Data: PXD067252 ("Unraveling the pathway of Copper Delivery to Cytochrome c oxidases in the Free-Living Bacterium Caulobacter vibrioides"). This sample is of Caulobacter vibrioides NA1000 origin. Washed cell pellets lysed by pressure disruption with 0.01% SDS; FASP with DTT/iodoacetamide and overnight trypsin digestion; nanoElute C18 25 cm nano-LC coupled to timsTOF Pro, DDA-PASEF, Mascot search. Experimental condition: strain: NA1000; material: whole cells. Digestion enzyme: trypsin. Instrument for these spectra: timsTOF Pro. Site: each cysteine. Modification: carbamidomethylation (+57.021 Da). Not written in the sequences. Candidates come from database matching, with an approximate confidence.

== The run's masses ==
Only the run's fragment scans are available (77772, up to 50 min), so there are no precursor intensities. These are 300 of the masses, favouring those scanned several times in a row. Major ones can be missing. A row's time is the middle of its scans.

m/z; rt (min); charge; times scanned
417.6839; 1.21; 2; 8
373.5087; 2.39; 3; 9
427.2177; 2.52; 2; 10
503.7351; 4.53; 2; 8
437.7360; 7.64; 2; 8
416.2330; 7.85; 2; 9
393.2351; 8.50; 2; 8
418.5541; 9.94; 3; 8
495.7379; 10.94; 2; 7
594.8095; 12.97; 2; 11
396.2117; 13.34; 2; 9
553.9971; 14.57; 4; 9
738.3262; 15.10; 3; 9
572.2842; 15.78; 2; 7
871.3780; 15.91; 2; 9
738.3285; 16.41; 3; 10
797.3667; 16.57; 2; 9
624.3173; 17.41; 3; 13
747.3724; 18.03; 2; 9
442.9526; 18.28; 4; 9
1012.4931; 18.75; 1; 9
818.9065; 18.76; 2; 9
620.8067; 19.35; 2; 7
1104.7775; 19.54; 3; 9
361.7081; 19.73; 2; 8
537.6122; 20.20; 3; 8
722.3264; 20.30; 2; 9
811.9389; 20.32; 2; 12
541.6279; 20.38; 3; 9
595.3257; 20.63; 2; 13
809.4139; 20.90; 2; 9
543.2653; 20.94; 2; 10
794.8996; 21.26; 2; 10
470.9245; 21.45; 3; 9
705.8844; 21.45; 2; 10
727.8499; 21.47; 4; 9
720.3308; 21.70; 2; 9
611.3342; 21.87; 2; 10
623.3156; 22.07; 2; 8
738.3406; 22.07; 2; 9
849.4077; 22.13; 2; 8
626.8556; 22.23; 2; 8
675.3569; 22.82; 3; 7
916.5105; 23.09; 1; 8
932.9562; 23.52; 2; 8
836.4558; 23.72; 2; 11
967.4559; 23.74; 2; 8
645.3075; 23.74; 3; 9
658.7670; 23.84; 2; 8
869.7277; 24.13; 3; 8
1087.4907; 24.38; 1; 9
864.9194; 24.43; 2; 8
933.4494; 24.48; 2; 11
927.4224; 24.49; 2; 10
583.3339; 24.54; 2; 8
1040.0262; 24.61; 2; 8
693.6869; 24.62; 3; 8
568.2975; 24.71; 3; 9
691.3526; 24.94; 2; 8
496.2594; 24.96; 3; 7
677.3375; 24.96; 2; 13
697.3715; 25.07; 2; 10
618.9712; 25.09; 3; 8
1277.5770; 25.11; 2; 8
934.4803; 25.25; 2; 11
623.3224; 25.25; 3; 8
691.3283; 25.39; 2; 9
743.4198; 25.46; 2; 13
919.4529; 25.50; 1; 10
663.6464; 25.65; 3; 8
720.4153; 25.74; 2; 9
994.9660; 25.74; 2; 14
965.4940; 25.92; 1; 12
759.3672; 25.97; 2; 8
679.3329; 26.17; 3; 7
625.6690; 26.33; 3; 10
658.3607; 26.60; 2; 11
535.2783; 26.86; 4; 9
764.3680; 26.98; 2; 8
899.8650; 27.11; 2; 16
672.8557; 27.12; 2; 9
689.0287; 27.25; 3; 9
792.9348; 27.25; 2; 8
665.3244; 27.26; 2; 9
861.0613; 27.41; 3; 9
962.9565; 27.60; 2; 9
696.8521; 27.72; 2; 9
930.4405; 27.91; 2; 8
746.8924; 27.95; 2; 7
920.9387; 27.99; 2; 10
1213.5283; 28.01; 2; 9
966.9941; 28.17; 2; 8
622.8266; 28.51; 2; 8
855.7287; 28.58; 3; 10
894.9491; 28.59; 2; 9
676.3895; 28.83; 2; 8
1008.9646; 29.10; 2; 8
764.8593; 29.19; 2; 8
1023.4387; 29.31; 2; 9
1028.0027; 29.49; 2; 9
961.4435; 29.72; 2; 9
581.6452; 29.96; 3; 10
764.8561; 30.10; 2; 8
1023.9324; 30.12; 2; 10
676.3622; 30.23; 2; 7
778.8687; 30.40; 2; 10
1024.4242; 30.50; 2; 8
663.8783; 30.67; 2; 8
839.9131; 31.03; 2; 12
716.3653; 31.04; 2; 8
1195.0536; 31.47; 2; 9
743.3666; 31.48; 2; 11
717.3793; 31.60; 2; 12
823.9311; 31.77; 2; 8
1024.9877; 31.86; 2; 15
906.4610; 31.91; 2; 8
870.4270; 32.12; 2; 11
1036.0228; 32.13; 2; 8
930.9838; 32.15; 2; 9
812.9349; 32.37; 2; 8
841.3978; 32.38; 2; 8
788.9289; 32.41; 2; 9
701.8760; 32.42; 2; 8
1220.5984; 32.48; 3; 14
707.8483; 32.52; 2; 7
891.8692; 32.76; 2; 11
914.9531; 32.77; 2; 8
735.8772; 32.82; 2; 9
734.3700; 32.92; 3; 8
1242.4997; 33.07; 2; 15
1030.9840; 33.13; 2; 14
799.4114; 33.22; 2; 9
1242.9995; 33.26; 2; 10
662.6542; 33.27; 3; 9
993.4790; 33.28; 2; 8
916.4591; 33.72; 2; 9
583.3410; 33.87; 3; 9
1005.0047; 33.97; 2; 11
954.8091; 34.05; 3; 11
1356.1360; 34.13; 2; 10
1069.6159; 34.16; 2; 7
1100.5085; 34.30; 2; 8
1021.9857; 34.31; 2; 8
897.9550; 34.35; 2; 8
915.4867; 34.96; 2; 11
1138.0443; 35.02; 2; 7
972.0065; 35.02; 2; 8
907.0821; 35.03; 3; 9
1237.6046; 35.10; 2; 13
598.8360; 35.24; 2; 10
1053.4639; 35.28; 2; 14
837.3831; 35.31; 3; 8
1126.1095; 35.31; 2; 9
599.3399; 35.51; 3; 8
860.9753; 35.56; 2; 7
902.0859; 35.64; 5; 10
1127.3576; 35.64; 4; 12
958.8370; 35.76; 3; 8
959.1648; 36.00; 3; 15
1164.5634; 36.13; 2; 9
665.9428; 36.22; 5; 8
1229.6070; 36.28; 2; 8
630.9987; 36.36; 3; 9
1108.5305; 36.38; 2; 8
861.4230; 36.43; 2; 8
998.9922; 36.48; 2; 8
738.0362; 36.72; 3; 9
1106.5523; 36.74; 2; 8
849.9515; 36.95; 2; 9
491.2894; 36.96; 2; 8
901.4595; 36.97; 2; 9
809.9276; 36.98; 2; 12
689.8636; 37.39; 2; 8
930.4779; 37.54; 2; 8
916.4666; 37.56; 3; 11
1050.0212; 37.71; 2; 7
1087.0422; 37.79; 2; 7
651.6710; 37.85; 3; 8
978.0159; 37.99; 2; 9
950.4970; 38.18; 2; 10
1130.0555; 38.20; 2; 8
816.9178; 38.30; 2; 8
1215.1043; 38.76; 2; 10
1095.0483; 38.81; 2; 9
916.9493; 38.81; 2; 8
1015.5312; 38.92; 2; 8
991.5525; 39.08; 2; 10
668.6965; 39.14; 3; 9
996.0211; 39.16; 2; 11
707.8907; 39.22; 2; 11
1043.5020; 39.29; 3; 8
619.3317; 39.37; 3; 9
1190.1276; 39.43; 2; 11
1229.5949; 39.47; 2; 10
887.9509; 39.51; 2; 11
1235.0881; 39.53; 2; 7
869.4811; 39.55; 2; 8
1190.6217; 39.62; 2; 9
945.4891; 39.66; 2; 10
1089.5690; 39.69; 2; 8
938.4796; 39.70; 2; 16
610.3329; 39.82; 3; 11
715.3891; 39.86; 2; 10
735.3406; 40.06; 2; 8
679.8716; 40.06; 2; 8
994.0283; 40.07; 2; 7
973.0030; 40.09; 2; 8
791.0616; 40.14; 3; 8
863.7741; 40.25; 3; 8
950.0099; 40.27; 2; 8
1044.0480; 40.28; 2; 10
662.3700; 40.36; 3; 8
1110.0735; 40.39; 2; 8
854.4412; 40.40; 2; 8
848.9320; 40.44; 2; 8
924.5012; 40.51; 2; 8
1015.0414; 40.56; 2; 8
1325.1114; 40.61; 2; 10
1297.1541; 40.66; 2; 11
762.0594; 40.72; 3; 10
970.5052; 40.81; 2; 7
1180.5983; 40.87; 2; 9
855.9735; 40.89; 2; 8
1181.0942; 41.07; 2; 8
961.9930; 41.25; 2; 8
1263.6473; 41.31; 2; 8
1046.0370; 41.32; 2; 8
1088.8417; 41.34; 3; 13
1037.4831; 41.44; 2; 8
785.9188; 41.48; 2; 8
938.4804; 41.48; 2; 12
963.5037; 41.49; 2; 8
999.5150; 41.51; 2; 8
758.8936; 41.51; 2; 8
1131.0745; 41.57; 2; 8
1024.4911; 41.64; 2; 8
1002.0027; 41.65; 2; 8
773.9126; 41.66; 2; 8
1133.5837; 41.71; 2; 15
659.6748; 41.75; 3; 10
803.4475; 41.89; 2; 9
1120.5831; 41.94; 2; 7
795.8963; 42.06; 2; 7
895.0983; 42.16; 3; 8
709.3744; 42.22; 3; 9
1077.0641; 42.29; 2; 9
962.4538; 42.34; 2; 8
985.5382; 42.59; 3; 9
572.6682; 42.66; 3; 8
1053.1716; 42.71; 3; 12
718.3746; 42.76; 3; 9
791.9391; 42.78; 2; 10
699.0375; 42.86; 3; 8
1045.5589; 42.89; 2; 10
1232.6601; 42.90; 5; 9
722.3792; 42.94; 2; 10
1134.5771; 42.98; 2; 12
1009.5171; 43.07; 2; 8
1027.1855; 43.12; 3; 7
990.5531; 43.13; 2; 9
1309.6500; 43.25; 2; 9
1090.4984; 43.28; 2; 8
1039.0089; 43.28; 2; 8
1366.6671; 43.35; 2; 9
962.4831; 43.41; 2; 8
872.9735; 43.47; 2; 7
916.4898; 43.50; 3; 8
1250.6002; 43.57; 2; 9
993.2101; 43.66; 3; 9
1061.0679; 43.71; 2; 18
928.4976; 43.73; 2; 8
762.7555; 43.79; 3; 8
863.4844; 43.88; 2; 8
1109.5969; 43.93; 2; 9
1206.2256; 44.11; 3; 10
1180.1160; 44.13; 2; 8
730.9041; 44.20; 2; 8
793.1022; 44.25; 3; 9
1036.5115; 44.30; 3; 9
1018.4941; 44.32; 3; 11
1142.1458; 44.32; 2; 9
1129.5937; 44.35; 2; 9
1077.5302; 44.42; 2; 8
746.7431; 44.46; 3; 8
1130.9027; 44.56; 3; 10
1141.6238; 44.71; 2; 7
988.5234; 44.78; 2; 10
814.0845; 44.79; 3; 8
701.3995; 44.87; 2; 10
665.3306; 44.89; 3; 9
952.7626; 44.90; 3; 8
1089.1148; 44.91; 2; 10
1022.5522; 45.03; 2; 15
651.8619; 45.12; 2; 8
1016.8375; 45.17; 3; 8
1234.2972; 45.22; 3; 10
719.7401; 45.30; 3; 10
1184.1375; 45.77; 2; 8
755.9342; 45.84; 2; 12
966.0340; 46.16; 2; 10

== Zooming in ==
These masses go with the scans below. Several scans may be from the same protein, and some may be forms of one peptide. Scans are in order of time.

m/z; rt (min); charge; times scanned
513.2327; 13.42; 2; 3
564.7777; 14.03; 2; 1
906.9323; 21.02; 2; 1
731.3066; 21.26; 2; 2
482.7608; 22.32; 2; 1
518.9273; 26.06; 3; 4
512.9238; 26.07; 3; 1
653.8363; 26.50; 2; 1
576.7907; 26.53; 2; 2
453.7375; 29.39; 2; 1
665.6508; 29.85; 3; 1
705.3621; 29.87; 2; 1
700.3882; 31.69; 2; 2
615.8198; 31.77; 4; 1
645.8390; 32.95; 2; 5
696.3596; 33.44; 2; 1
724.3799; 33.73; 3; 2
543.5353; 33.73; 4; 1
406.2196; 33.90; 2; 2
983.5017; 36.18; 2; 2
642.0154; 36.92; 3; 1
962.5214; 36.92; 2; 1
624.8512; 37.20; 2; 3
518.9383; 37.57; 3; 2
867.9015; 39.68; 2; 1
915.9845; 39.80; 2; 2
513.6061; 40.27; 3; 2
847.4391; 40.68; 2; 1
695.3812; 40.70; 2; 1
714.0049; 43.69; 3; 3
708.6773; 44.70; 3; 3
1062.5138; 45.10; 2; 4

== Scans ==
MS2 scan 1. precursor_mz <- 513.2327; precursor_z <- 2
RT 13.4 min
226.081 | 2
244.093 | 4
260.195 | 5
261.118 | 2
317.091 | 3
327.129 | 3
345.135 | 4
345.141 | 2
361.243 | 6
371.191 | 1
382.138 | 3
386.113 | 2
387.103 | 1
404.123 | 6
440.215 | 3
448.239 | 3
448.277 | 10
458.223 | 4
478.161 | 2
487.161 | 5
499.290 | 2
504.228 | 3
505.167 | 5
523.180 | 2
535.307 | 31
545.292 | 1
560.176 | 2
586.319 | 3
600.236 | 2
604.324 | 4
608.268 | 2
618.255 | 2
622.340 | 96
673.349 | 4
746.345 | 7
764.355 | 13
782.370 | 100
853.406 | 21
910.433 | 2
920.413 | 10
Matched peaks: y2 at 260.195 | y3 at 361.243 | y4 at 448.277 | y5 at 535.307 | y6 at 622.340 | y7 at 782.370 | y8 at 853.406 | y9 at 910.433 | b3 at 244.093 | b4 at 404.123 | y6-H2O at 604.324 | y7-H2O at 764.355 | b3-H2O at 226.081 | b4-H2O at 386.113 | b6-H2O at 560.176 | parent-H2O++ at 504.228
Sequences that fit:
1. DGACSSSTLK (prob. 99%)

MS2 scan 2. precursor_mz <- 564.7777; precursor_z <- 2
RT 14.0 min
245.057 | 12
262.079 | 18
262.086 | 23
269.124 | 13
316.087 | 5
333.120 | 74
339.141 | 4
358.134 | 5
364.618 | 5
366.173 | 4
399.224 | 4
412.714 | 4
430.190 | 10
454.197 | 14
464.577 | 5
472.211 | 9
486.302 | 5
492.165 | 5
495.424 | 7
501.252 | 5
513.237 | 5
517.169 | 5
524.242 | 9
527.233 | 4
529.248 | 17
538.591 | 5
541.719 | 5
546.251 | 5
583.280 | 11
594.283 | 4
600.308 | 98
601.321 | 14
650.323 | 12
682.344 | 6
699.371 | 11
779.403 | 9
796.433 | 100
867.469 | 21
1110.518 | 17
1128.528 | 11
Matched peaks: y5 at 600.308 | y6 at 699.371 | y7 at 796.433 | y8 at 867.469 | b2 at 262.086 | b3 at 333.120 | b5 at 529.248 | y5-NH3 at 583.280 | y6-NH3 at 682.344 | y7-NH3 at 779.403 | b2-NH3 at 245.057 | b3-CH4SO at 269.124 | a5 at 501.252 | PVPNNQ internal at 650.323
Sequences that fit:
1. M[+15.9949]NAPVPNNQK (prob. 90%)

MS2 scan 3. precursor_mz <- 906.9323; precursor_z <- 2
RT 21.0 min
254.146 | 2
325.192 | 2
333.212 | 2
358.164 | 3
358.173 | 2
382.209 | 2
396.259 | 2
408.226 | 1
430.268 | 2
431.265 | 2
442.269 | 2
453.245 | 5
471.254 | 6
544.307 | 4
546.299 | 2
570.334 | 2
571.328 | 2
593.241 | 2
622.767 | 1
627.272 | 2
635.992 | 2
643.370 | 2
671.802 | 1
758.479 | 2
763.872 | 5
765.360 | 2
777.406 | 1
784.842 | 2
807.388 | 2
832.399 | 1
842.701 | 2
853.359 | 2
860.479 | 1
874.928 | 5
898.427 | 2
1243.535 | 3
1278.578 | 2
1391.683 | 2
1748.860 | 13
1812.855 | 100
Matched peaks: y3 at 333.212 | y4 at 430.268 | y5 at 544.307 | y11 at 1243.535 | y12++ at 671.802 | y14++ at 763.872 | y15++ at 807.388 | b5 at 358.173 | b6 at 471.254 | b7 at 570.334 | b9 at 832.399 | b6-H2O at 453.245 | parent-CH4SO++ at 874.928 | parent-NH3++ at 898.427 | parent at 1812.855
Sequences that fit:
1. AGASAIVM[+15.9949]DDGHQNPSVK (prob. 99%)

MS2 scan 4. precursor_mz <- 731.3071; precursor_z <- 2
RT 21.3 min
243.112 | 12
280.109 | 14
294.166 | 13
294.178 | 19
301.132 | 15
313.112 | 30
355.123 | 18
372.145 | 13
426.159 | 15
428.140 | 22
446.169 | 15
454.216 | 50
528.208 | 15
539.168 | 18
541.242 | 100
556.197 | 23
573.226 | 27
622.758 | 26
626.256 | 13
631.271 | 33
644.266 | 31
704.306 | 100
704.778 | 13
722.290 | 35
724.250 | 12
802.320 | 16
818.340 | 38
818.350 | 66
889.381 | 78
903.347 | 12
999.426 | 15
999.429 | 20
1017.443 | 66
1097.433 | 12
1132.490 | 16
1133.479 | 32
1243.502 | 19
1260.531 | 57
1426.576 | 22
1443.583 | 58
Matched peaks: y2 at 294.178 | y3 at 454.216 | y4 at 541.242 | y5 at 704.306 | y6 at 818.350 | y7 at 889.381 | y8 at 1017.443 | y9 at 1132.490 | y10 at 1260.531 | b5 at 573.226 | b6 at 644.266 | y8-H2O at 999.429 | y10-NH3 at 1243.502 | b3-NH3 at 313.112 | b4-NH3 at 428.140 | b5-NH3 at 556.197 | b6-H2O at 626.256 | b8-H2O at 903.347 | parent-H2O++ at 722.290
Sequences that fit:
1. SNQDQANYSCFK (prob. 99%)

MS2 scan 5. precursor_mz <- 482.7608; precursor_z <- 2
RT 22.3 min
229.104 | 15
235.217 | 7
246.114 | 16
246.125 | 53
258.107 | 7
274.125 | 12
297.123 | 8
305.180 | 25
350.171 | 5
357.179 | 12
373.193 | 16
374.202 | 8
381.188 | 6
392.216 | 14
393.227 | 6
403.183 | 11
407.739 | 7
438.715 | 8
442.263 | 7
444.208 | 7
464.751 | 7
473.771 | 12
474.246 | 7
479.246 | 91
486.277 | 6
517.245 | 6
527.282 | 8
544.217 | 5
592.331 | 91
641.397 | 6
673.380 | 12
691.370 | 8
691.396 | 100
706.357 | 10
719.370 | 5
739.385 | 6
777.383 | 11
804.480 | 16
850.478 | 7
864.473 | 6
Matched peaks: y3 at 305.180 | y4 at 392.216 | y5 at 479.246 | y6 at 592.331 | y7 at 691.396 | y8 at 804.480 | b2 at 274.125 | b3 at 373.193 | b4 at 486.277 | y4-H2O at 374.202 | y7-H2O at 673.380 | a2 at 246.125 | parent-NH3++ at 474.246
Sequences that fit:
1. CIVISSTGK (prob. 99%)

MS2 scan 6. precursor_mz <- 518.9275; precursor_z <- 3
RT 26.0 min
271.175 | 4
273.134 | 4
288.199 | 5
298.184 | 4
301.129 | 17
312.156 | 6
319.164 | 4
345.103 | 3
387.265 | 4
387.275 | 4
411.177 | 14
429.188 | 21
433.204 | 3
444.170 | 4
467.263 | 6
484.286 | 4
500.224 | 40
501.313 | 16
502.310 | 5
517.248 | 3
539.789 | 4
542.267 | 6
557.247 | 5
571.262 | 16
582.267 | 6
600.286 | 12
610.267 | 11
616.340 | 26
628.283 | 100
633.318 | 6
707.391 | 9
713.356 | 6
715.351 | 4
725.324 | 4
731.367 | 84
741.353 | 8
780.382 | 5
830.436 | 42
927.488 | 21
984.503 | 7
Matched peaks: y2 at 288.199 | y3 at 387.275 | y4 at 501.313 | y5 at 616.340 | y6 at 731.367 | y7 at 830.436 | y8 at 927.488 | y9 at 984.503 | b2 at 301.129 | b3 at 429.188 | b4 at 500.224 | b5 at 571.262 | b6 at 628.283 | y2-NH3 at 271.175 | y4-NH3 at 484.286 | y6-H2O at 713.356 | b3-H2O at 411.177 | b6-H2O at 610.267 | a2 at 273.134 | a6 at 600.286 | PVD internal at 312.156 | DDN internal at 345.103 | VDDN internal at 444.170
Sequences that fit:
1. HYQAAGPVDDNVLR (prob. 99%)

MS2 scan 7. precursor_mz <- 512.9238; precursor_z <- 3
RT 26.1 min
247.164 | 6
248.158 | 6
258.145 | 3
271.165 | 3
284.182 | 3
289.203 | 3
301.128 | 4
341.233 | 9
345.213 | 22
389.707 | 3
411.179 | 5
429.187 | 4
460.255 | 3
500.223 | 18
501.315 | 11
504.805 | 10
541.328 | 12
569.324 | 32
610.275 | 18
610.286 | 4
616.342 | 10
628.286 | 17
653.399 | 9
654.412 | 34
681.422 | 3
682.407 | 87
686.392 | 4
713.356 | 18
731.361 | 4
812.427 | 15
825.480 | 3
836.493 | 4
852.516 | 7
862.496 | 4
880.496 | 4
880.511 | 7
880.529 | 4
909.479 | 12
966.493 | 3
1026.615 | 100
Compared with scan 6, this peptide measures about 18.01 Da lighter. Shared peaks include scan 6's b2, b3, b4, b6, y4 and y5. Moved by the same mass: that scan's y6 to 713.356, y7 to 812.427, y8 to 909.479, y9 to 966.493.
Matched peaks: y4 at 501.315 | y5 at 616.342 | y6 at 713.356 | y7 at 812.427 | y8 at 909.479 | y9 at 966.493 | b2 at 301.128 | b3 at 429.187 | b4 at 500.223 | b6 at 628.286 | b3-H2O at 411.179 | b6-H2O at 610.275
Sequences that fit:
1. HYQAAGPVD[-18.0106]DNVLR (prob. 85%)

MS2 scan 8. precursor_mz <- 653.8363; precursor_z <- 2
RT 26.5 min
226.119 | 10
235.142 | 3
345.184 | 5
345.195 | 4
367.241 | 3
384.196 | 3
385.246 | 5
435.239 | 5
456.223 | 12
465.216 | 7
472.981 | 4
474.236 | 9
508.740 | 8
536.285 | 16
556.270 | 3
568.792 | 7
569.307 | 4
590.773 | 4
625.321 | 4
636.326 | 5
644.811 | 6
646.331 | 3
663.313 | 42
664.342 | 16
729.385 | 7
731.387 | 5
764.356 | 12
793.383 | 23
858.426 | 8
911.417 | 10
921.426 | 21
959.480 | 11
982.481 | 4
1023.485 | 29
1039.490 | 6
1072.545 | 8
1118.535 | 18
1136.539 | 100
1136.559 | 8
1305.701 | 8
Matched peaks: y3 at 435.239 | y4 at 536.285 | y5 at 664.342 | y6 at 793.383 | y8 at 1023.485 | y9 at 1136.559 | y9++ at 568.792 | b4 at 385.246 | y5-H2O at 646.331 | y6-CH4SO at 729.385 | y7-CH4SO at 858.426 | y8-CH4SO at 959.480 | y9-H2O at 1118.535 | b6-H2O at 625.321
Sequences that fit:
1. AVLTEEQTM[+15.9949]LR (prob. 99%)

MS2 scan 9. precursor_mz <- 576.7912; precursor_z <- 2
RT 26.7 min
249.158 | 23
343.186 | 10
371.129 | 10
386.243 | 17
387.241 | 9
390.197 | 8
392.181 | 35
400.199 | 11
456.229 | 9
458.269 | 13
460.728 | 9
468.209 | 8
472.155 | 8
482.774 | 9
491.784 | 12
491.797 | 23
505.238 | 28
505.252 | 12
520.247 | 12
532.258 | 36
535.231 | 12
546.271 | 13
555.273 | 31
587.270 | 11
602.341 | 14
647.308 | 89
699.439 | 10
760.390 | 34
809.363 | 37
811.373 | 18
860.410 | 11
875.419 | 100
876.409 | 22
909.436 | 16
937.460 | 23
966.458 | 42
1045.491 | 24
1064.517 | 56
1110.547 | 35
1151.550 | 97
Matched peaks: y5 at 505.238 | y7 at 647.308 | y8 at 760.390 | y9 at 875.419 | b3 at 392.181 | a2 at 249.158
Sequences that fit:
1. YIDIAASEGGR picked at isotope +1 (prob. 80%)

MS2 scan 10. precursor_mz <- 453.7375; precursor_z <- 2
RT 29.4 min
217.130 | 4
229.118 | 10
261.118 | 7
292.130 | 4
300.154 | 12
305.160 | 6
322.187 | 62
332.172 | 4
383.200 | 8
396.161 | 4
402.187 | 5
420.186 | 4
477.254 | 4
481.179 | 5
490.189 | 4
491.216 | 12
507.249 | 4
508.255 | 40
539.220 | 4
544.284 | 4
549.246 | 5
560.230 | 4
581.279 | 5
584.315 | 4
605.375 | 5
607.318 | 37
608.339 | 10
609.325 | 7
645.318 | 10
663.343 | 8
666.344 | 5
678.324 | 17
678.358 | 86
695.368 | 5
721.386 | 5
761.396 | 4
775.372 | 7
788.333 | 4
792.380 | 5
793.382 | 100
Matched peaks: y2 at 322.187 | y4 at 508.255 | y5 at 607.318 | y6 at 678.358 | y7 at 793.382 | b2 at 229.118 | b3 at 300.154 | y2-NH3 at 305.160 | y3-NH3 at 420.186 | y7-H2O at 775.372
Sequences that fit:
1. IDAVADFR (prob. 99%)

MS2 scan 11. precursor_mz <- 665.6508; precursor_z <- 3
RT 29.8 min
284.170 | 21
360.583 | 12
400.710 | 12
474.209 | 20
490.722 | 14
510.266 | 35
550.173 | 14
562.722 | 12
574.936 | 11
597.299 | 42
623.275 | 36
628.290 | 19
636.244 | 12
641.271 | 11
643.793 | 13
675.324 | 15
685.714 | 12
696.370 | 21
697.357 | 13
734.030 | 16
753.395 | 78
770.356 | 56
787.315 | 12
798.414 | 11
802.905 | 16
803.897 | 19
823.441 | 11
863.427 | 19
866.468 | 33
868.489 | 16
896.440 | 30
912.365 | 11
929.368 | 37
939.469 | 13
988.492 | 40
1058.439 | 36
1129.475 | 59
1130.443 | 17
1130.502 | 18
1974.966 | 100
Matched peaks: y2 at 284.170 | y4 at 510.266 | y5 at 597.299 | y6 at 696.370 | y7 at 753.395 | y8 at 866.468 | b5 at 623.275 | b6 at 770.356 | b8 at 1058.439 | b9 at 1129.475 | b7-H2O at 912.365
Sequences that fit:
1. LHQEDFCQALGVSPEHK (prob. 99%)

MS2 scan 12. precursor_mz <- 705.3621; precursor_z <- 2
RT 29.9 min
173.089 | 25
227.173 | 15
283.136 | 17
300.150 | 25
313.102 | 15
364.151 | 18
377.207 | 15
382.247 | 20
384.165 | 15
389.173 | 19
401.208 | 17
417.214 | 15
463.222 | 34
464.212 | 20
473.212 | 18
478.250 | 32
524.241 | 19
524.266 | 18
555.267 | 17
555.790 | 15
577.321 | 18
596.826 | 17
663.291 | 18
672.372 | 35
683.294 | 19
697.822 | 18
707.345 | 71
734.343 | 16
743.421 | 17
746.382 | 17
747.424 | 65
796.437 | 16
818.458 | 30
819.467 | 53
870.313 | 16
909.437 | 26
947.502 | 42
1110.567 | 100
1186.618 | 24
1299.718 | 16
Matched peaks: y3 at 377.207 | y4 at 478.250 | y5 at 577.321 | y7 at 747.424 | y8 at 818.458 | y9 at 947.502 | y10 at 1110.567 | y10++ at 555.790 | b3 at 300.150 | b4 at 463.222 | b6 at 663.291 | a2 at 173.089 | YEA internal at 364.151
Sequences that fit:
1. AEVYEAGLVTTEK (prob. 99%)

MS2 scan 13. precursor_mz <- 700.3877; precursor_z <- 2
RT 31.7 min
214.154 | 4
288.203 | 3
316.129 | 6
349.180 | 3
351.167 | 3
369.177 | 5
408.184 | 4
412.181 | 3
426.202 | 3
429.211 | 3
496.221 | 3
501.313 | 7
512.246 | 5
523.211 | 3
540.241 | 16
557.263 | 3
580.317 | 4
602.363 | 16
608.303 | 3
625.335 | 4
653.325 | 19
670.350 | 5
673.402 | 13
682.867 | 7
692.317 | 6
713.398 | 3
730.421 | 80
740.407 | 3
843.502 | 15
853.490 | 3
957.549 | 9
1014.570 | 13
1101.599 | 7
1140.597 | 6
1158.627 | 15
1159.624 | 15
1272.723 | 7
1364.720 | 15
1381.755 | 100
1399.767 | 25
Matched peaks: y2 at 288.203 | y4 at 501.313 | y5 at 602.363 | y6 at 673.402 | y7 at 730.421 | y8 at 843.502 | y9 at 957.549 | y10 at 1014.570 | y11 at 1101.599 | y12 at 1158.627 | b6 at 557.263 | b7 at 670.350 | y7-NH3 at 713.398 | y12-H2O at 1140.597 | b4-NH3 at 369.177 | b5-NH3 at 426.202 | b6-NH3 at 540.241 | b7-NH3 at 653.325 | a2 at 214.154 | parent at 1399.767 | y12 M+1 at 1159.624
Sequences that fit:
1. QIGSGNIGATNVLR (prob. 99%)

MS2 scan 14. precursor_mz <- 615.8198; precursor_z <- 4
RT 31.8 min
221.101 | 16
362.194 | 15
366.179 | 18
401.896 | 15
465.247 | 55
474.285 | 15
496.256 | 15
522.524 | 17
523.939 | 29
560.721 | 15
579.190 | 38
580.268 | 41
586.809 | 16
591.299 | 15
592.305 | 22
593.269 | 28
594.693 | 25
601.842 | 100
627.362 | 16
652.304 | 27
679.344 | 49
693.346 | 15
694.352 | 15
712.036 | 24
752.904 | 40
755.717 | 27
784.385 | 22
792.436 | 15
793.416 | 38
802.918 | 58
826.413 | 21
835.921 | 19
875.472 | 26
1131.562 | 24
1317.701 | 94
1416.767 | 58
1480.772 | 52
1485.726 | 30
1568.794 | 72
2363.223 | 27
Matched peaks: y5 at 652.304 | y10++ at 601.842 | y11 at 1317.701 | y12 at 1480.772 | y13++ at 784.385 | y19++ at 1131.562 | b4 at 465.247 | b6 at 679.344 | b7 at 792.436 | b13 at 1485.726 | y12-CH4SO at 1416.767 | y14-NH3++ at 826.413 | b8-H2O at 875.472 | VEH internal at 366.179
Sequences that fit:
1. VVEHVDITSYDARPIIDSM[+15.9949]RK (prob. 99%)

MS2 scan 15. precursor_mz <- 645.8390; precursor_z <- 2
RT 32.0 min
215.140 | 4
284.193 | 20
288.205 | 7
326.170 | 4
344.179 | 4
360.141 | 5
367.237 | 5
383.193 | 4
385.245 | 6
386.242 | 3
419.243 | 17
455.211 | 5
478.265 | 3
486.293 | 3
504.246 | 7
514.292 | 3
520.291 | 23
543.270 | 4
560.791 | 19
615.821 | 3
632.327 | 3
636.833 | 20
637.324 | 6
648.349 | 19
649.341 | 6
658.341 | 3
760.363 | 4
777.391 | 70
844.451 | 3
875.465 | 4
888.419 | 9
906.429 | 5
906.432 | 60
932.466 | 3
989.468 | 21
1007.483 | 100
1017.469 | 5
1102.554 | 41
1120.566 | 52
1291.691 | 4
Compared with scan 8, the neutral mass is about 15.99 Da lighter. The peaks in common include that scan's b4. Shifted by that mass: scan 8's y3 to 419.243, y4 to 520.291, y5 to 648.349, y6 to 777.391, y8 to 1007.483.
Matched peaks: y2 at 288.205 | y3 at 419.243 | y4 at 520.291 | y5 at 648.349 | y6 at 777.391 | y7 at 906.432 | y8 at 1007.483 | y8++ at 504.246 | y9 at 1120.566 | y9++ at 560.791 | b3 at 284.193 | b4 at 385.245 | b5 at 514.292 | y6-NH3 at 760.363 | y7-H2O at 888.419 | y8-H2O at 989.468 | y9-H2O at 1102.554 | b4-H2O at 367.237 | a5 at 486.293 | parent-H2O++ at 636.833 | parent-NH3++ at 637.324 | LT internal at 215.140 | LTE-H2O internal at 326.170 | LTE internal at 344.179 | TEE internal at 360.141
Sequences that fit:
1. AVLTEEQTMLR (prob. 99%)

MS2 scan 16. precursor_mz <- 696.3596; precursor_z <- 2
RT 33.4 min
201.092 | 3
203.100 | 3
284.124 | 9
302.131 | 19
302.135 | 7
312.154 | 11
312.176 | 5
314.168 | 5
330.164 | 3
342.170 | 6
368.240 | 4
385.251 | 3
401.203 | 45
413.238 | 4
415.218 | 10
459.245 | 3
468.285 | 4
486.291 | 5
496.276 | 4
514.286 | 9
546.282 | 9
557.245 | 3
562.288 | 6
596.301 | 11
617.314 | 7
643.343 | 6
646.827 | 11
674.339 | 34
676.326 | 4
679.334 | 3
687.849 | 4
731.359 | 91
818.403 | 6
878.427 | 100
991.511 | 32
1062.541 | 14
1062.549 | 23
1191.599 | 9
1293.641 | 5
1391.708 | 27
Matched peaks: y2 at 312.176 | y3 at 459.245 | y4 at 546.282 | y5 at 617.314 | y6 at 674.339 | y7 at 731.359 | y8 at 878.427 | y9 at 991.511 | y10 at 1062.549 | y11 at 1191.599 | y11++ at 596.301 | y12++ at 646.827 | b3 at 330.164 | b4 at 401.203 | b5 at 514.286 | b3-H2O at 312.154 | b5-H2O at 496.276 | b6-H2O at 643.343 | b11-H2O at 1062.541 | a5 at 486.291 | parent-NH3++ at 687.849 | parent at 1391.708 | TEA-H2O internal at 284.124 | TEA internal at 302.135 | TEAL internal at 415.218
Sequences that fit:
1. VTEALFGGASFHR (prob. 99%)

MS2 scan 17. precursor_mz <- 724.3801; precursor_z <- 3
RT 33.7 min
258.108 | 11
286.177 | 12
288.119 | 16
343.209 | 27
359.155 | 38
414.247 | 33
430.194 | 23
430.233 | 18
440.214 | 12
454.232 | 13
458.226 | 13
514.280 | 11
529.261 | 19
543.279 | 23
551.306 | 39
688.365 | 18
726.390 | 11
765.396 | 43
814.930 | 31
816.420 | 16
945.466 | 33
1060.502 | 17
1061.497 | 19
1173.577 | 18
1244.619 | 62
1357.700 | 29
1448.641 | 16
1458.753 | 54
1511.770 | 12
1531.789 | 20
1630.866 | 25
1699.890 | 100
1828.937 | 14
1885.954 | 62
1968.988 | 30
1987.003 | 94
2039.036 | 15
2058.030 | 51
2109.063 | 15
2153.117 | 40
Matched peaks: y3 at 343.209 | y4 at 414.247 | y5 at 551.306 | y6 at 688.365 | y8 at 816.420 | y9 at 945.466 | y10 at 1060.502 | y11 at 1173.577 | y12 at 1244.619 | y13 at 1357.700 | y14 at 1458.753 | y15++ at 765.396 | y16++ at 814.930 | y17 at 1699.890 | y19 at 1885.954 | y20 at 1987.003 | y21 at 2058.030 | b3 at 286.177 | b6 at 543.279 | b19 at 1828.937 | y15-H2O at 1511.770 | y20-H2O at 1968.988 | b5-H2O at 454.232 | GEA internal at 258.108 | TGE internal at 288.119 | ATGE internal at 359.155 | y10 M+1 at 1061.497
Sequences that fit:
1. IATGEAVATLAIDEGAHHAPAR (prob. 99%)

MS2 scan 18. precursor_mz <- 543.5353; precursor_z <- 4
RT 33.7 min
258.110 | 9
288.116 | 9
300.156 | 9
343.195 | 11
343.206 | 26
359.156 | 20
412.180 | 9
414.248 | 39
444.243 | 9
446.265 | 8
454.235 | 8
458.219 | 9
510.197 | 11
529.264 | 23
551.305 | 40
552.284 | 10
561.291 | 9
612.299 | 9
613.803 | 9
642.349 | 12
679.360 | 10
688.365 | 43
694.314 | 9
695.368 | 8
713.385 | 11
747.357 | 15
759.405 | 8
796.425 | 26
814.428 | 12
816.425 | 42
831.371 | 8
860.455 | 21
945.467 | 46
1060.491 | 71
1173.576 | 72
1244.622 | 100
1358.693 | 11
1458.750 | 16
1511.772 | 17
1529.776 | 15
Same neutral mass as scan 17, at another charge and at about the same time. The peaks in common include that scan's y5, y6, y8, y9, y10, y11, y12 and y14.
Matched peaks: y3 at 343.206 | y4 at 414.248 | y5 at 551.305 | y6 at 688.365 | y7 at 759.405 | y8 at 816.425 | y9 at 945.467 | y10 at 1060.491 | y11 at 1173.576 | y12 at 1244.622 | y13++ at 679.360 | y14 at 1458.750 | y15 at 1529.776 | b4 at 343.195 | b7 at 642.349 | b8 at 713.385 | b9 at 814.428 | y12-H2O++ at 613.803 | y15-H2O at 1511.772 | b5-H2O at 454.235 | b8-H2O at 695.368 | b9-H2O at 796.425 | GEA internal at 258.110 | EAV internal at 300.156 | ATGE internal at 359.156
Sequences that fit:
1. IATGEAVATLAIDEGAHHAPAR (prob. 99%)

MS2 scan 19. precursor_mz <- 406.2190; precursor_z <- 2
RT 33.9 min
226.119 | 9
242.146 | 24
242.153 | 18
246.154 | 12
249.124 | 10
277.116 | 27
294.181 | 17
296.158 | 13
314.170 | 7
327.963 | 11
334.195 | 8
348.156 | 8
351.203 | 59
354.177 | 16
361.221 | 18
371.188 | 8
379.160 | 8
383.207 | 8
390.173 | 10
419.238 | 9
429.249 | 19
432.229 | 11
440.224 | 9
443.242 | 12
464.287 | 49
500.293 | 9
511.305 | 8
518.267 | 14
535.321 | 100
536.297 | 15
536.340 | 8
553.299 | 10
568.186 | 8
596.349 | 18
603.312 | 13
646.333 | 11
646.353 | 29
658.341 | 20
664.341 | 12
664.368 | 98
Matched peaks: y2 at 294.181 | y3 at 351.203 | y4 at 464.287 | y5 at 535.321 | y6 at 664.368 | b2 at 277.116 | b3 at 348.156 | b5 at 518.267 | y6-H2O at 646.353 | a2 at 249.124 | EAL internal at 314.170
Sequences that fit:
1. FEALGFK (prob. 98%)

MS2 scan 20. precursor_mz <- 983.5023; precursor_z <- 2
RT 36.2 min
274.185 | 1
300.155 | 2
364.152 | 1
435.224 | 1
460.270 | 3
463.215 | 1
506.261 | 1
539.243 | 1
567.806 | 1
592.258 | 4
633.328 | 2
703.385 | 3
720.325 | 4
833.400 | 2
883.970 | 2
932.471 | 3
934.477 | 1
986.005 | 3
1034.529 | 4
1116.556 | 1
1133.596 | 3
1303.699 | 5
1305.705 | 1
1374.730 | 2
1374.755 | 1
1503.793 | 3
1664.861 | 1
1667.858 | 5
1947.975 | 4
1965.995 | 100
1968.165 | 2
Against scan 12, this peptide measures about 556.28 Da heavier. Recurring here: that scan's b3 and b4. Shifted by that mass: that scan's y4 to 1034.529 (y8 here), y5 to 1133.596 (y9 here), y7 to 1303.699 (y11 here), y8 to 1374.730 (y12 here), y9 to 1503.793 (y13 here).
Matched peaks: y2 at 274.185 | y3 at 460.270 | y5 at 703.385 | y8 at 1034.529 | y9 at 1133.596 | y11 at 1303.699 | y12 at 1374.730 | y13 at 1503.793 | b3 at 300.155 | b4 at 463.215 | b5 at 592.258 | b7 at 720.325 | b8 at 833.400 | b9 at 932.471 | b11-H2O at 1116.556 | a4 at 435.224 | parent at 1965.995 | YEA internal at 364.152
Sequences that fit:
1. AEVYEAGLVTTEKDWVR (prob. 99%)

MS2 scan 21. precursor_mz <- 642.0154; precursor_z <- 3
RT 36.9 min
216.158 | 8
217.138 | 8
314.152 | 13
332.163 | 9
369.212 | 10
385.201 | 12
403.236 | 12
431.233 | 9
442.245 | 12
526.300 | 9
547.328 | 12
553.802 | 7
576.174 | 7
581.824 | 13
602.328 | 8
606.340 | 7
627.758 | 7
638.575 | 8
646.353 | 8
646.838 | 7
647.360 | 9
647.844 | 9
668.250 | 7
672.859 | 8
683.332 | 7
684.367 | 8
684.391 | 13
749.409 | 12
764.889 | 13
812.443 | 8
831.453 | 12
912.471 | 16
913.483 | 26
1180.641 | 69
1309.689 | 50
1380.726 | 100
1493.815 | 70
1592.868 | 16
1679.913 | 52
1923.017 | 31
Matched peaks: y5 at 547.328 | y6 at 684.367 | y7 at 812.443 | y8 at 913.483 | y11 at 1180.641 | y12 at 1309.689 | y13 at 1380.726 | y14 at 1493.815 | y15 at 1592.868 | y16 at 1679.913 | b3 at 332.163 | b4 at 431.233 | y10-NH3++ at 553.802 | y11-H2O++ at 581.824 | y12-H2O++ at 646.353 | y12-NH3++ at 646.838 | y16-H2O++ at 831.453 | b3-H2O at 314.152 | b5-H2O at 526.300 | a2 at 217.138 | a4 at 403.236 | GPLT internal at 369.212
Sequences that fit:
1. LMSVLAEGPLTQHTAVTR (prob. 99%)

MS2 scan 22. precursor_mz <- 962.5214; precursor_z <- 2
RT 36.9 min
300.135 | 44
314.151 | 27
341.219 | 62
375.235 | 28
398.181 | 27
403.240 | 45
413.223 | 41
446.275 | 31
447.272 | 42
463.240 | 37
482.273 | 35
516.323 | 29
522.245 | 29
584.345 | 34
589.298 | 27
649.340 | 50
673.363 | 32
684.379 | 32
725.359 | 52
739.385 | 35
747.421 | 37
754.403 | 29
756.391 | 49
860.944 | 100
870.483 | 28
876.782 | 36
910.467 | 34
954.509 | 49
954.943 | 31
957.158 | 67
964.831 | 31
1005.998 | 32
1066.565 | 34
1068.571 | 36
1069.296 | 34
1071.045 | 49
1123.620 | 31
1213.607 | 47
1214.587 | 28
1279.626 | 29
Matched peaks: y3 at 375.235 | y4 at 446.275 | y6 at 684.379 | y10 at 1123.620 | b3-H2O at 314.151 | b4-H2O at 413.223
Sequences that fit:
1. LMSVLAEGPLTQHTAVTR (prob. 90%)

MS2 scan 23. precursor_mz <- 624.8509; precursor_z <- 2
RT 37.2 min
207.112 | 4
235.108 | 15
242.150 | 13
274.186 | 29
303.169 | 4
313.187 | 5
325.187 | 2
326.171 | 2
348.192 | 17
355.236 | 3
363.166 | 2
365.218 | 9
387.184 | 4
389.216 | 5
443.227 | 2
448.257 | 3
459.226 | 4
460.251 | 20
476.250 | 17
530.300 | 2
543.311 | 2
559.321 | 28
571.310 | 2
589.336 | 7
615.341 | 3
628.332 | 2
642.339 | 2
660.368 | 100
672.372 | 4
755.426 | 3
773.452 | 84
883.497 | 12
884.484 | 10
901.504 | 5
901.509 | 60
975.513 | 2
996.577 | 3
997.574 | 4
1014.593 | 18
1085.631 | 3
Matched peaks: y2 at 274.186 | y3 at 389.216 | y4 at 460.251 | y5 at 559.321 | y6 at 660.368 | y7 at 773.452 | y8 at 901.509 | y9 at 1014.593 | y10 at 1085.631 | b2 at 235.108 | b3 at 348.192 | b4 at 476.250 | b5 at 589.336 | b9 at 975.513 | y4-NH3 at 443.227 | y8-H2O at 883.497 | y8-NH3 at 884.484 | y9-H2O at 996.577 | y9-NH3 at 997.574 | b4-NH3 at 459.226 | b6-H2O at 672.372 | a2 at 207.112 | a4 at 448.257 | IQ internal at 242.150 | AIQ internal at 313.187 | IQI internal at 355.236 | TVAD internal at 387.184
Sequences that fit:
1. YAIQITVADVR (prob. 99%)

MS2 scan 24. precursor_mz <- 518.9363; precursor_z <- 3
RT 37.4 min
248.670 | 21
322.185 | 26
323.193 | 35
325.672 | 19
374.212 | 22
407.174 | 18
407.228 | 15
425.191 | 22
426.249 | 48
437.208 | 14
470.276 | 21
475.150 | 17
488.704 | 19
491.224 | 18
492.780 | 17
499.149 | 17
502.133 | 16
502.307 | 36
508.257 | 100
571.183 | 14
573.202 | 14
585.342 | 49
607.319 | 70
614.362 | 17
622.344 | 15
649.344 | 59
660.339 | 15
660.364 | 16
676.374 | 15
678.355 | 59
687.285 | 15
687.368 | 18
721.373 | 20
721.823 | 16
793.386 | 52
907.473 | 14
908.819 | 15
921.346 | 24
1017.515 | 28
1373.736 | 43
Compared with scan 10, the neutral mass is about 648.33 Da heavier. The peaks in common include that scan's y2, y4, y5, y6 and y7.
Matched peaks: y2 at 322.185 | y3 at 437.208 | y4 at 508.257 | y5 at 607.319 | y6 at 678.355 | y7 at 793.386 | b4 at 502.307 | b5 at 649.344 | y4-NH3 at 491.224 | y6-H2O at 660.339 | b5-CH4SO at 585.342 | LM[+15.9949]I internal at 374.212
Sequences that fit:
1. KPYLM[+15.9949]IDAVADFR (prob. 99%)

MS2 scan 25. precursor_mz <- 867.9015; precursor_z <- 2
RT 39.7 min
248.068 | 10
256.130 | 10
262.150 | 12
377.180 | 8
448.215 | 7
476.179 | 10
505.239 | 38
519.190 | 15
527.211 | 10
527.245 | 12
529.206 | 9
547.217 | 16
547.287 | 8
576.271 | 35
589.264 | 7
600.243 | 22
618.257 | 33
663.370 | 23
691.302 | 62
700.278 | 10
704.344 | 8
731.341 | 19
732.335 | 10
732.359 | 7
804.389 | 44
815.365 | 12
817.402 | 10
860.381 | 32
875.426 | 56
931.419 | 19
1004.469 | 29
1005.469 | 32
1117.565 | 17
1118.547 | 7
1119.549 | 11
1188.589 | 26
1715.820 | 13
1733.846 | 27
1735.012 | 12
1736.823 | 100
Matched peaks: y2 at 262.150 | y3 at 377.180 | y4 at 448.215 | y5 at 505.239 | y6 at 576.271 | y7 at 691.302 | y8 at 804.389 | y9 at 875.426 | y10 at 1004.469 | y11 at 1117.565 | y12 at 1188.589 | b2 at 248.068 | b4 at 476.179 | b5 at 547.217 | b6 at 618.257 | b7 at 731.341 | b8 at 860.381 | b9 at 931.419 | b5-H2O at 529.206 | b6-H2O at 600.243 | y10 M+1 at 1005.469
Sequences that fit:
1. SCVEAALEALDAGADSR (prob. 99%)

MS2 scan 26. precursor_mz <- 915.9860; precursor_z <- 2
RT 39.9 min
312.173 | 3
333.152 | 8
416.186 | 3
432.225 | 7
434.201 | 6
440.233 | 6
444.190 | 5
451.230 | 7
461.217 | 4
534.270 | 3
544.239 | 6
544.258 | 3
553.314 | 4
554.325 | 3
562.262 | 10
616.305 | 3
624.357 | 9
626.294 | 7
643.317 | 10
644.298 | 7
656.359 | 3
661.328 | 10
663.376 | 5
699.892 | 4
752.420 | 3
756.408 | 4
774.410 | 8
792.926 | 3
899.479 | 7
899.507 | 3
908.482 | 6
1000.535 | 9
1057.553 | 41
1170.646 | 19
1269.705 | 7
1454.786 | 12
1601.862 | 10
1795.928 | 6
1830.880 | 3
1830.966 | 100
Matched peaks: y2 at 312.173 | y3 at 440.233 | y4 at 553.314 | y5 at 624.357 | y6 at 752.420 | y7 at 899.479 | y8 at 1000.535 | y9 at 1057.553 | y10 at 1170.646 | y11 at 1269.705 | y13 at 1454.786 | y14 at 1601.862 | b4 at 434.201 | b5 at 562.262 | b6 at 661.328 | b7 at 774.410 | y14-NH3++ at 792.926 | b4-H2O at 416.186 | b5-H2O at 544.258 | b6-H2O at 643.317 | b6-NH3 at 644.298 | b7-H2O at 756.408 | a5 at 534.270 | parent at 1830.966 | FGQV internal at 432.225 | QFGQ internal at 461.217
Sequences that fit:
1. TQFGQVIGTFQALQHR (prob. 99%)

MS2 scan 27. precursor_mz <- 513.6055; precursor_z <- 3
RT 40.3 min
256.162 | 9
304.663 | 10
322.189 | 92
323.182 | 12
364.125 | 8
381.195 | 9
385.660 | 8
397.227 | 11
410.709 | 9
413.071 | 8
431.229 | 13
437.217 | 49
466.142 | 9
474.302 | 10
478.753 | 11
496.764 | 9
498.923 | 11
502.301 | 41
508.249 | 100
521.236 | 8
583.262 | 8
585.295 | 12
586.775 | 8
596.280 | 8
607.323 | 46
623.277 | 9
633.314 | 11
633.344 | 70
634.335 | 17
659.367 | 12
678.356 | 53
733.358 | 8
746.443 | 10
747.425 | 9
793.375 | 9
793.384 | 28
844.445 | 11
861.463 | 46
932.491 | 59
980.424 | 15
Relative to scan 24, the neutral mass is about 15.99 Da lighter. The peaks in common include that scan's b4, y2, y3, y4, y5, y6 and y7. Moved by the same mass: that scan's b5 to 633.344.
Matched peaks: y2 at 322.189 | y3 at 437.217 | y4 at 508.249 | y5 at 607.323 | y6 at 678.356 | y7 at 793.384 | b4 at 502.301 | b5 at 633.344 | b7 at 861.463 | b7++ at 431.229 | b8 at 932.491 | PYLMID internal at 733.358
Sequences that fit:
1. KPYLMIDAVADFR (prob. 99%)

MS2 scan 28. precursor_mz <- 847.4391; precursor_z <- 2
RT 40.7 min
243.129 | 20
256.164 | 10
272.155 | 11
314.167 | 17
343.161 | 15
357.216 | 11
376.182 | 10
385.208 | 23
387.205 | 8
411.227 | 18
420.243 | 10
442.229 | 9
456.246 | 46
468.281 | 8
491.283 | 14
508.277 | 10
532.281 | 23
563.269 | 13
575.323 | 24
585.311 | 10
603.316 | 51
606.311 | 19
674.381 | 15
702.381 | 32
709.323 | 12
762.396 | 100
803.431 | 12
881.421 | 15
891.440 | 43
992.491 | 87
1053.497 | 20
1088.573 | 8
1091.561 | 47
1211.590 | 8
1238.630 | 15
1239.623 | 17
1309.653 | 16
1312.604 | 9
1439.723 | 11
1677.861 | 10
Matched peaks: y4 at 420.243 | y5 at 491.283 | y6 at 606.311 | y8 at 762.396 | y9 at 891.440 | y10 at 992.491 | y11 at 1091.561 | y12 at 1238.630 | y13 at 1309.653 | b3 at 256.164 | b4 at 385.208 | b5 at 456.246 | b6 at 603.316 | b7 at 702.381 | b8 at 803.431 | b11 at 1088.573 | b6-H2O at 585.311 | a4 at 357.216 | a6 at 575.323 | GVDA internal at 343.161 | y12 M+1 at 1239.623
Sequences that fit:
1. AALEAFVTEGVDAATTK (prob. 99%)

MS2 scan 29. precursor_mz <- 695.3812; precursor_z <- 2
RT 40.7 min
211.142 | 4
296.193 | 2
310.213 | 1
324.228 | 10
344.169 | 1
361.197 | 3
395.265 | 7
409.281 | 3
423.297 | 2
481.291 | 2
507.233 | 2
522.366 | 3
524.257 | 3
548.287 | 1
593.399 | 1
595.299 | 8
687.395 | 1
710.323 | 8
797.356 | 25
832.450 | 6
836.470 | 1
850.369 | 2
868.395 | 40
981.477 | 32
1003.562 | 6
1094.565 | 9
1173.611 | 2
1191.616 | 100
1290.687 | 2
Matched peaks: y2 at 361.197 | y3 at 524.257 | y4 at 595.299 | y5 at 710.323 | y6 at 797.356 | y7 at 868.395 | y8 at 981.477 | y9 at 1094.565 | y10 at 1191.616 | y11 at 1290.687 | b3 at 296.193 | b4 at 409.281 | b5 at 522.366 | b6 at 593.399 | y2-NH3 at 344.169 | y3-NH3 at 507.233 | y10-H2O at 1173.611 | PL internal at 211.142 | VPL internal at 310.213 | PLI internal at 324.228 | PLIA internal at 395.265 | VPLI internal at 423.297
Sequences that fit:
1. VVPLIASDAYWR (prob. 99%)

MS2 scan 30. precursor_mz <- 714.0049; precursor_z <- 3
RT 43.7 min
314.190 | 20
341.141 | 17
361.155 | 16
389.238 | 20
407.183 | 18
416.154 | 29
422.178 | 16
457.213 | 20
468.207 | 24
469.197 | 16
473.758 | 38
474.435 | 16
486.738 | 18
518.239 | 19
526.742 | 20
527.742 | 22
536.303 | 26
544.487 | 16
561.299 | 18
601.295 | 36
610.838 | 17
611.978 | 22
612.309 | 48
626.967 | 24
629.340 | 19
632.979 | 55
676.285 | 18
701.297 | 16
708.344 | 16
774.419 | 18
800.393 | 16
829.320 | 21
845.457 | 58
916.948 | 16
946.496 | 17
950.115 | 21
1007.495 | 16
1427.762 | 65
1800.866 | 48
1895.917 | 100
Matched peaks: y3 at 389.238 | y4 at 536.303 | y6 at 774.419 | y7 at 845.457 | y8 at 946.496 | y8++ at 473.758 | y16+++ at 632.979 | b3 at 341.141 | b7-H2O at 829.320 | parent-NH3+++ at 708.344
Sequences that fit:
1. QDPPFDM[+15.9949]AYITATHFLEK (prob. 90%)

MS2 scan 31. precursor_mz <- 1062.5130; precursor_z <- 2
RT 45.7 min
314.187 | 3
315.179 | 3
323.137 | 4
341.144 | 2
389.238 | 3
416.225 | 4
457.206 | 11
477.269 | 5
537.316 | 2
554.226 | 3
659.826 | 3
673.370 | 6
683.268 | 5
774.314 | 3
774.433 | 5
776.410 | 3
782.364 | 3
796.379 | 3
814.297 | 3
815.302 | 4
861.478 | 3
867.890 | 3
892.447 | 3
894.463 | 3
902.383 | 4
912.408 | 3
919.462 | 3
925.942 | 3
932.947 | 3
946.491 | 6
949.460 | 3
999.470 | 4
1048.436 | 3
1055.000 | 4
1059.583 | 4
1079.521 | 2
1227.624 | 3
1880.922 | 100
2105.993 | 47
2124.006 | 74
Against scan 30, this peptide measures about 15.98 Da lighter. Recurring here: scan 30's b3, y3 and y8.
Matched peaks: y3 at 389.238 | y5 at 673.370 | y8 at 946.491 | y9 at 1059.583 | y15++ at 892.447 | y16 at 1880.922 | b3 at 341.144 | b8 at 902.383 | b3-H2O at 323.137 | b6-NH3 at 683.268 | b7-NH3 at 814.297 | parent at 2124.006 | DPPF internal at 457.206
Sequences that fit:
1. QDPPFDMAYITATHFLEK (prob. 90%)

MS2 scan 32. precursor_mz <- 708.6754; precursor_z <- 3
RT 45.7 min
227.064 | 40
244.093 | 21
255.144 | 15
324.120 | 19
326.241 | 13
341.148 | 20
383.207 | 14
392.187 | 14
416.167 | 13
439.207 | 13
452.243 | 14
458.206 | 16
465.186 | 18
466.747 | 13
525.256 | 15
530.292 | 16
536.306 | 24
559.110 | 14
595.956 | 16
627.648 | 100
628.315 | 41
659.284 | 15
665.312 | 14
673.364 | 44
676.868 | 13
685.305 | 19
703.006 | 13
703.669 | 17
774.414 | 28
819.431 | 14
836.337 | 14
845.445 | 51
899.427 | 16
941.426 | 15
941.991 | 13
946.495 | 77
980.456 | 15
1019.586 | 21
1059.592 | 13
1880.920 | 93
The same neutral mass as scan 31, in a different charge state and at about the same time. The peaks in common include that scan's b3, y5, y8, y9 and y16.
Matched peaks: y4 at 536.306 | y5 at 673.364 | y6 at 774.414 | y7 at 845.445 | y8 at 946.495 | y9 at 1059.592 | y9++ at 530.292 | y16 at 1880.920 | y16+++ at 627.648 | b2 at 244.093 | b3 at 341.148 | b2-NH3 at 227.064 | b3-NH3 at 324.120 | b17-H2O++ at 980.456 | parent-NH3+++ at 703.006 | PPFDMA internal at 659.284
Sequences that fit:
1. QDPPFDMAYITATHFLEK (prob. 90%)

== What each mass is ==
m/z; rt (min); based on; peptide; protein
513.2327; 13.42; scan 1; DGACSSSTLK; CC_0359
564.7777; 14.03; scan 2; M[+15.9949]NAPVPNNQK; CC_0359
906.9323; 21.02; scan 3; AGASAIVM[+15.9949]DDGHQNPSVK; lpxK
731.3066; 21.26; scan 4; SNQDQANYSCFK; Delta 3,5-delta2,4-dienoyl-CoA isomerase (A0A0H3C541)
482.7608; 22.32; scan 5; CIVISSTGK; Delta 3,5-delta2,4-dienoyl-CoA isomerase (A0A0H3C541)
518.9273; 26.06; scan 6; HYQAAGPVDDNVLR; CC_0359
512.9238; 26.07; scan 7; HYQAAGPVD[-18.0106]DNVLR; CC_0359
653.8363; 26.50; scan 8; AVLTEEQTM[+15.9949]LR; Acyl-CoA dehydrogenase, short-chain specific (A0A0H3C889)
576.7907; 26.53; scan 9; YIDIAASEGGR picked at isotope +1 (uncertain); -
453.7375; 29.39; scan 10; IDAVADFR; CC_0359
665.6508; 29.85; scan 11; LHQEDFCQALGVSPEHK; Toxin protein module HipA (A0A0H3C5Z1)
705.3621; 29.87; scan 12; AEVYEAGLVTTEK; lpxK
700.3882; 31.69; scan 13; QIGSGNIGATNVLR; plsY
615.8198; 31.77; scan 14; VVEHVDITSYDARPIIDSM[+15.9949]RK; CC_0359
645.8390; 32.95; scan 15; AVLTEEQTMLR; Acyl-CoA dehydrogenase, short-chain specific (A0A0H3C889)
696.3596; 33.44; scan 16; VTEALFGGASFHR; Acyl-CoA dehydrogenase, short-chain specific (A0A0H3C889)
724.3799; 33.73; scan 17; IATGEAVATLAIDEGAHHAPAR; Acyl-CoA dehydrogenase, short-chain specific (A0A0H3C889)
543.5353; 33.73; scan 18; IATGEAVATLAIDEGAHHAPAR; Acyl-CoA dehydrogenase, short-chain specific (A0A0H3C889)
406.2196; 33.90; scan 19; FEALGFK; CC_0359
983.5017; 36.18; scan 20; AEVYEAGLVTTEKDWVR; lpxK
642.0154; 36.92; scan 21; LMSVLAEGPLTQHTAVTR; MarR-family transcriptional regulator (A0A0H3C9E7)
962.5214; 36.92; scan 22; LMSVLAEGPLTQHTAVTR; MarR-family transcriptional regulator (A0A0H3C9E7)
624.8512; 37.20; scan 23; YAIQITVADVR; CC_0359
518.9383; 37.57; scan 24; KPYLM[+15.9949]IDAVADFR; CC_0359
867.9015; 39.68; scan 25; SCVEAALEALDAGADSR; Acyl-CoA dehydrogenase, short-chain specific (A0A0H3C889)
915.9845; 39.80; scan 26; TQFGQVIGTFQALQHR; Acyl-CoA dehydrogenase, short-chain specific (A0A0H3C889)
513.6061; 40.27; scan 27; KPYLMIDAVADFR; CC_0359
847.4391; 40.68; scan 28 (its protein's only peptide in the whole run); AALEAFVTEGVDAATTK; TetR-family transcriptional regulator (A0A0H3CAP5) (rests on one peptide)
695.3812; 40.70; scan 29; VVPLIASDAYWR; CC_0359
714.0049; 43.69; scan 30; QDPPFDM[+15.9949]AYITATHFLEK; gshB
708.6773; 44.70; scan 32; QDPPFDMAYITATHFLEK; gshB
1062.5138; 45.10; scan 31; QDPPFDMAYITATHFLEK; gshB

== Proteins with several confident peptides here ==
- Scans 1, 2, 6, 7, 10, 14, 19, 23, 24, 27 and 29: 9 peptides of Deoxyhypusine synthase-like protein (CC_0359, Q9AB72). These scans cover residues 18-27, 34-54, 122-142, 239-251, 296-316 and 339-350 of its 367 residues.
- Scans 3, 12 and 20: 3 peptides of Tetraacyldisaccharide 4'-kinase (lpxK, B8GYH3). These scans cover residues 138-155 and 286-302 of its 335 residues.
- Scans 4 and 5: 2 peptides of Delta 3,5-delta2,4-dienoyl-CoA isomerase (CCNA_00358, A0A0H3C541). These scans cover residues 2-13 and 57-65 of its 286 residues.
- Scans 8, 15, 16, 17, 18, 25 and 26: 5 peptides of Acyl-CoA dehydrogenase, short-chain specific (CCNA_02129, A0A0H3C889). These scans cover residues 2-12, 115-136, 267-282, 295-311 and 356-368 of its 377 residues.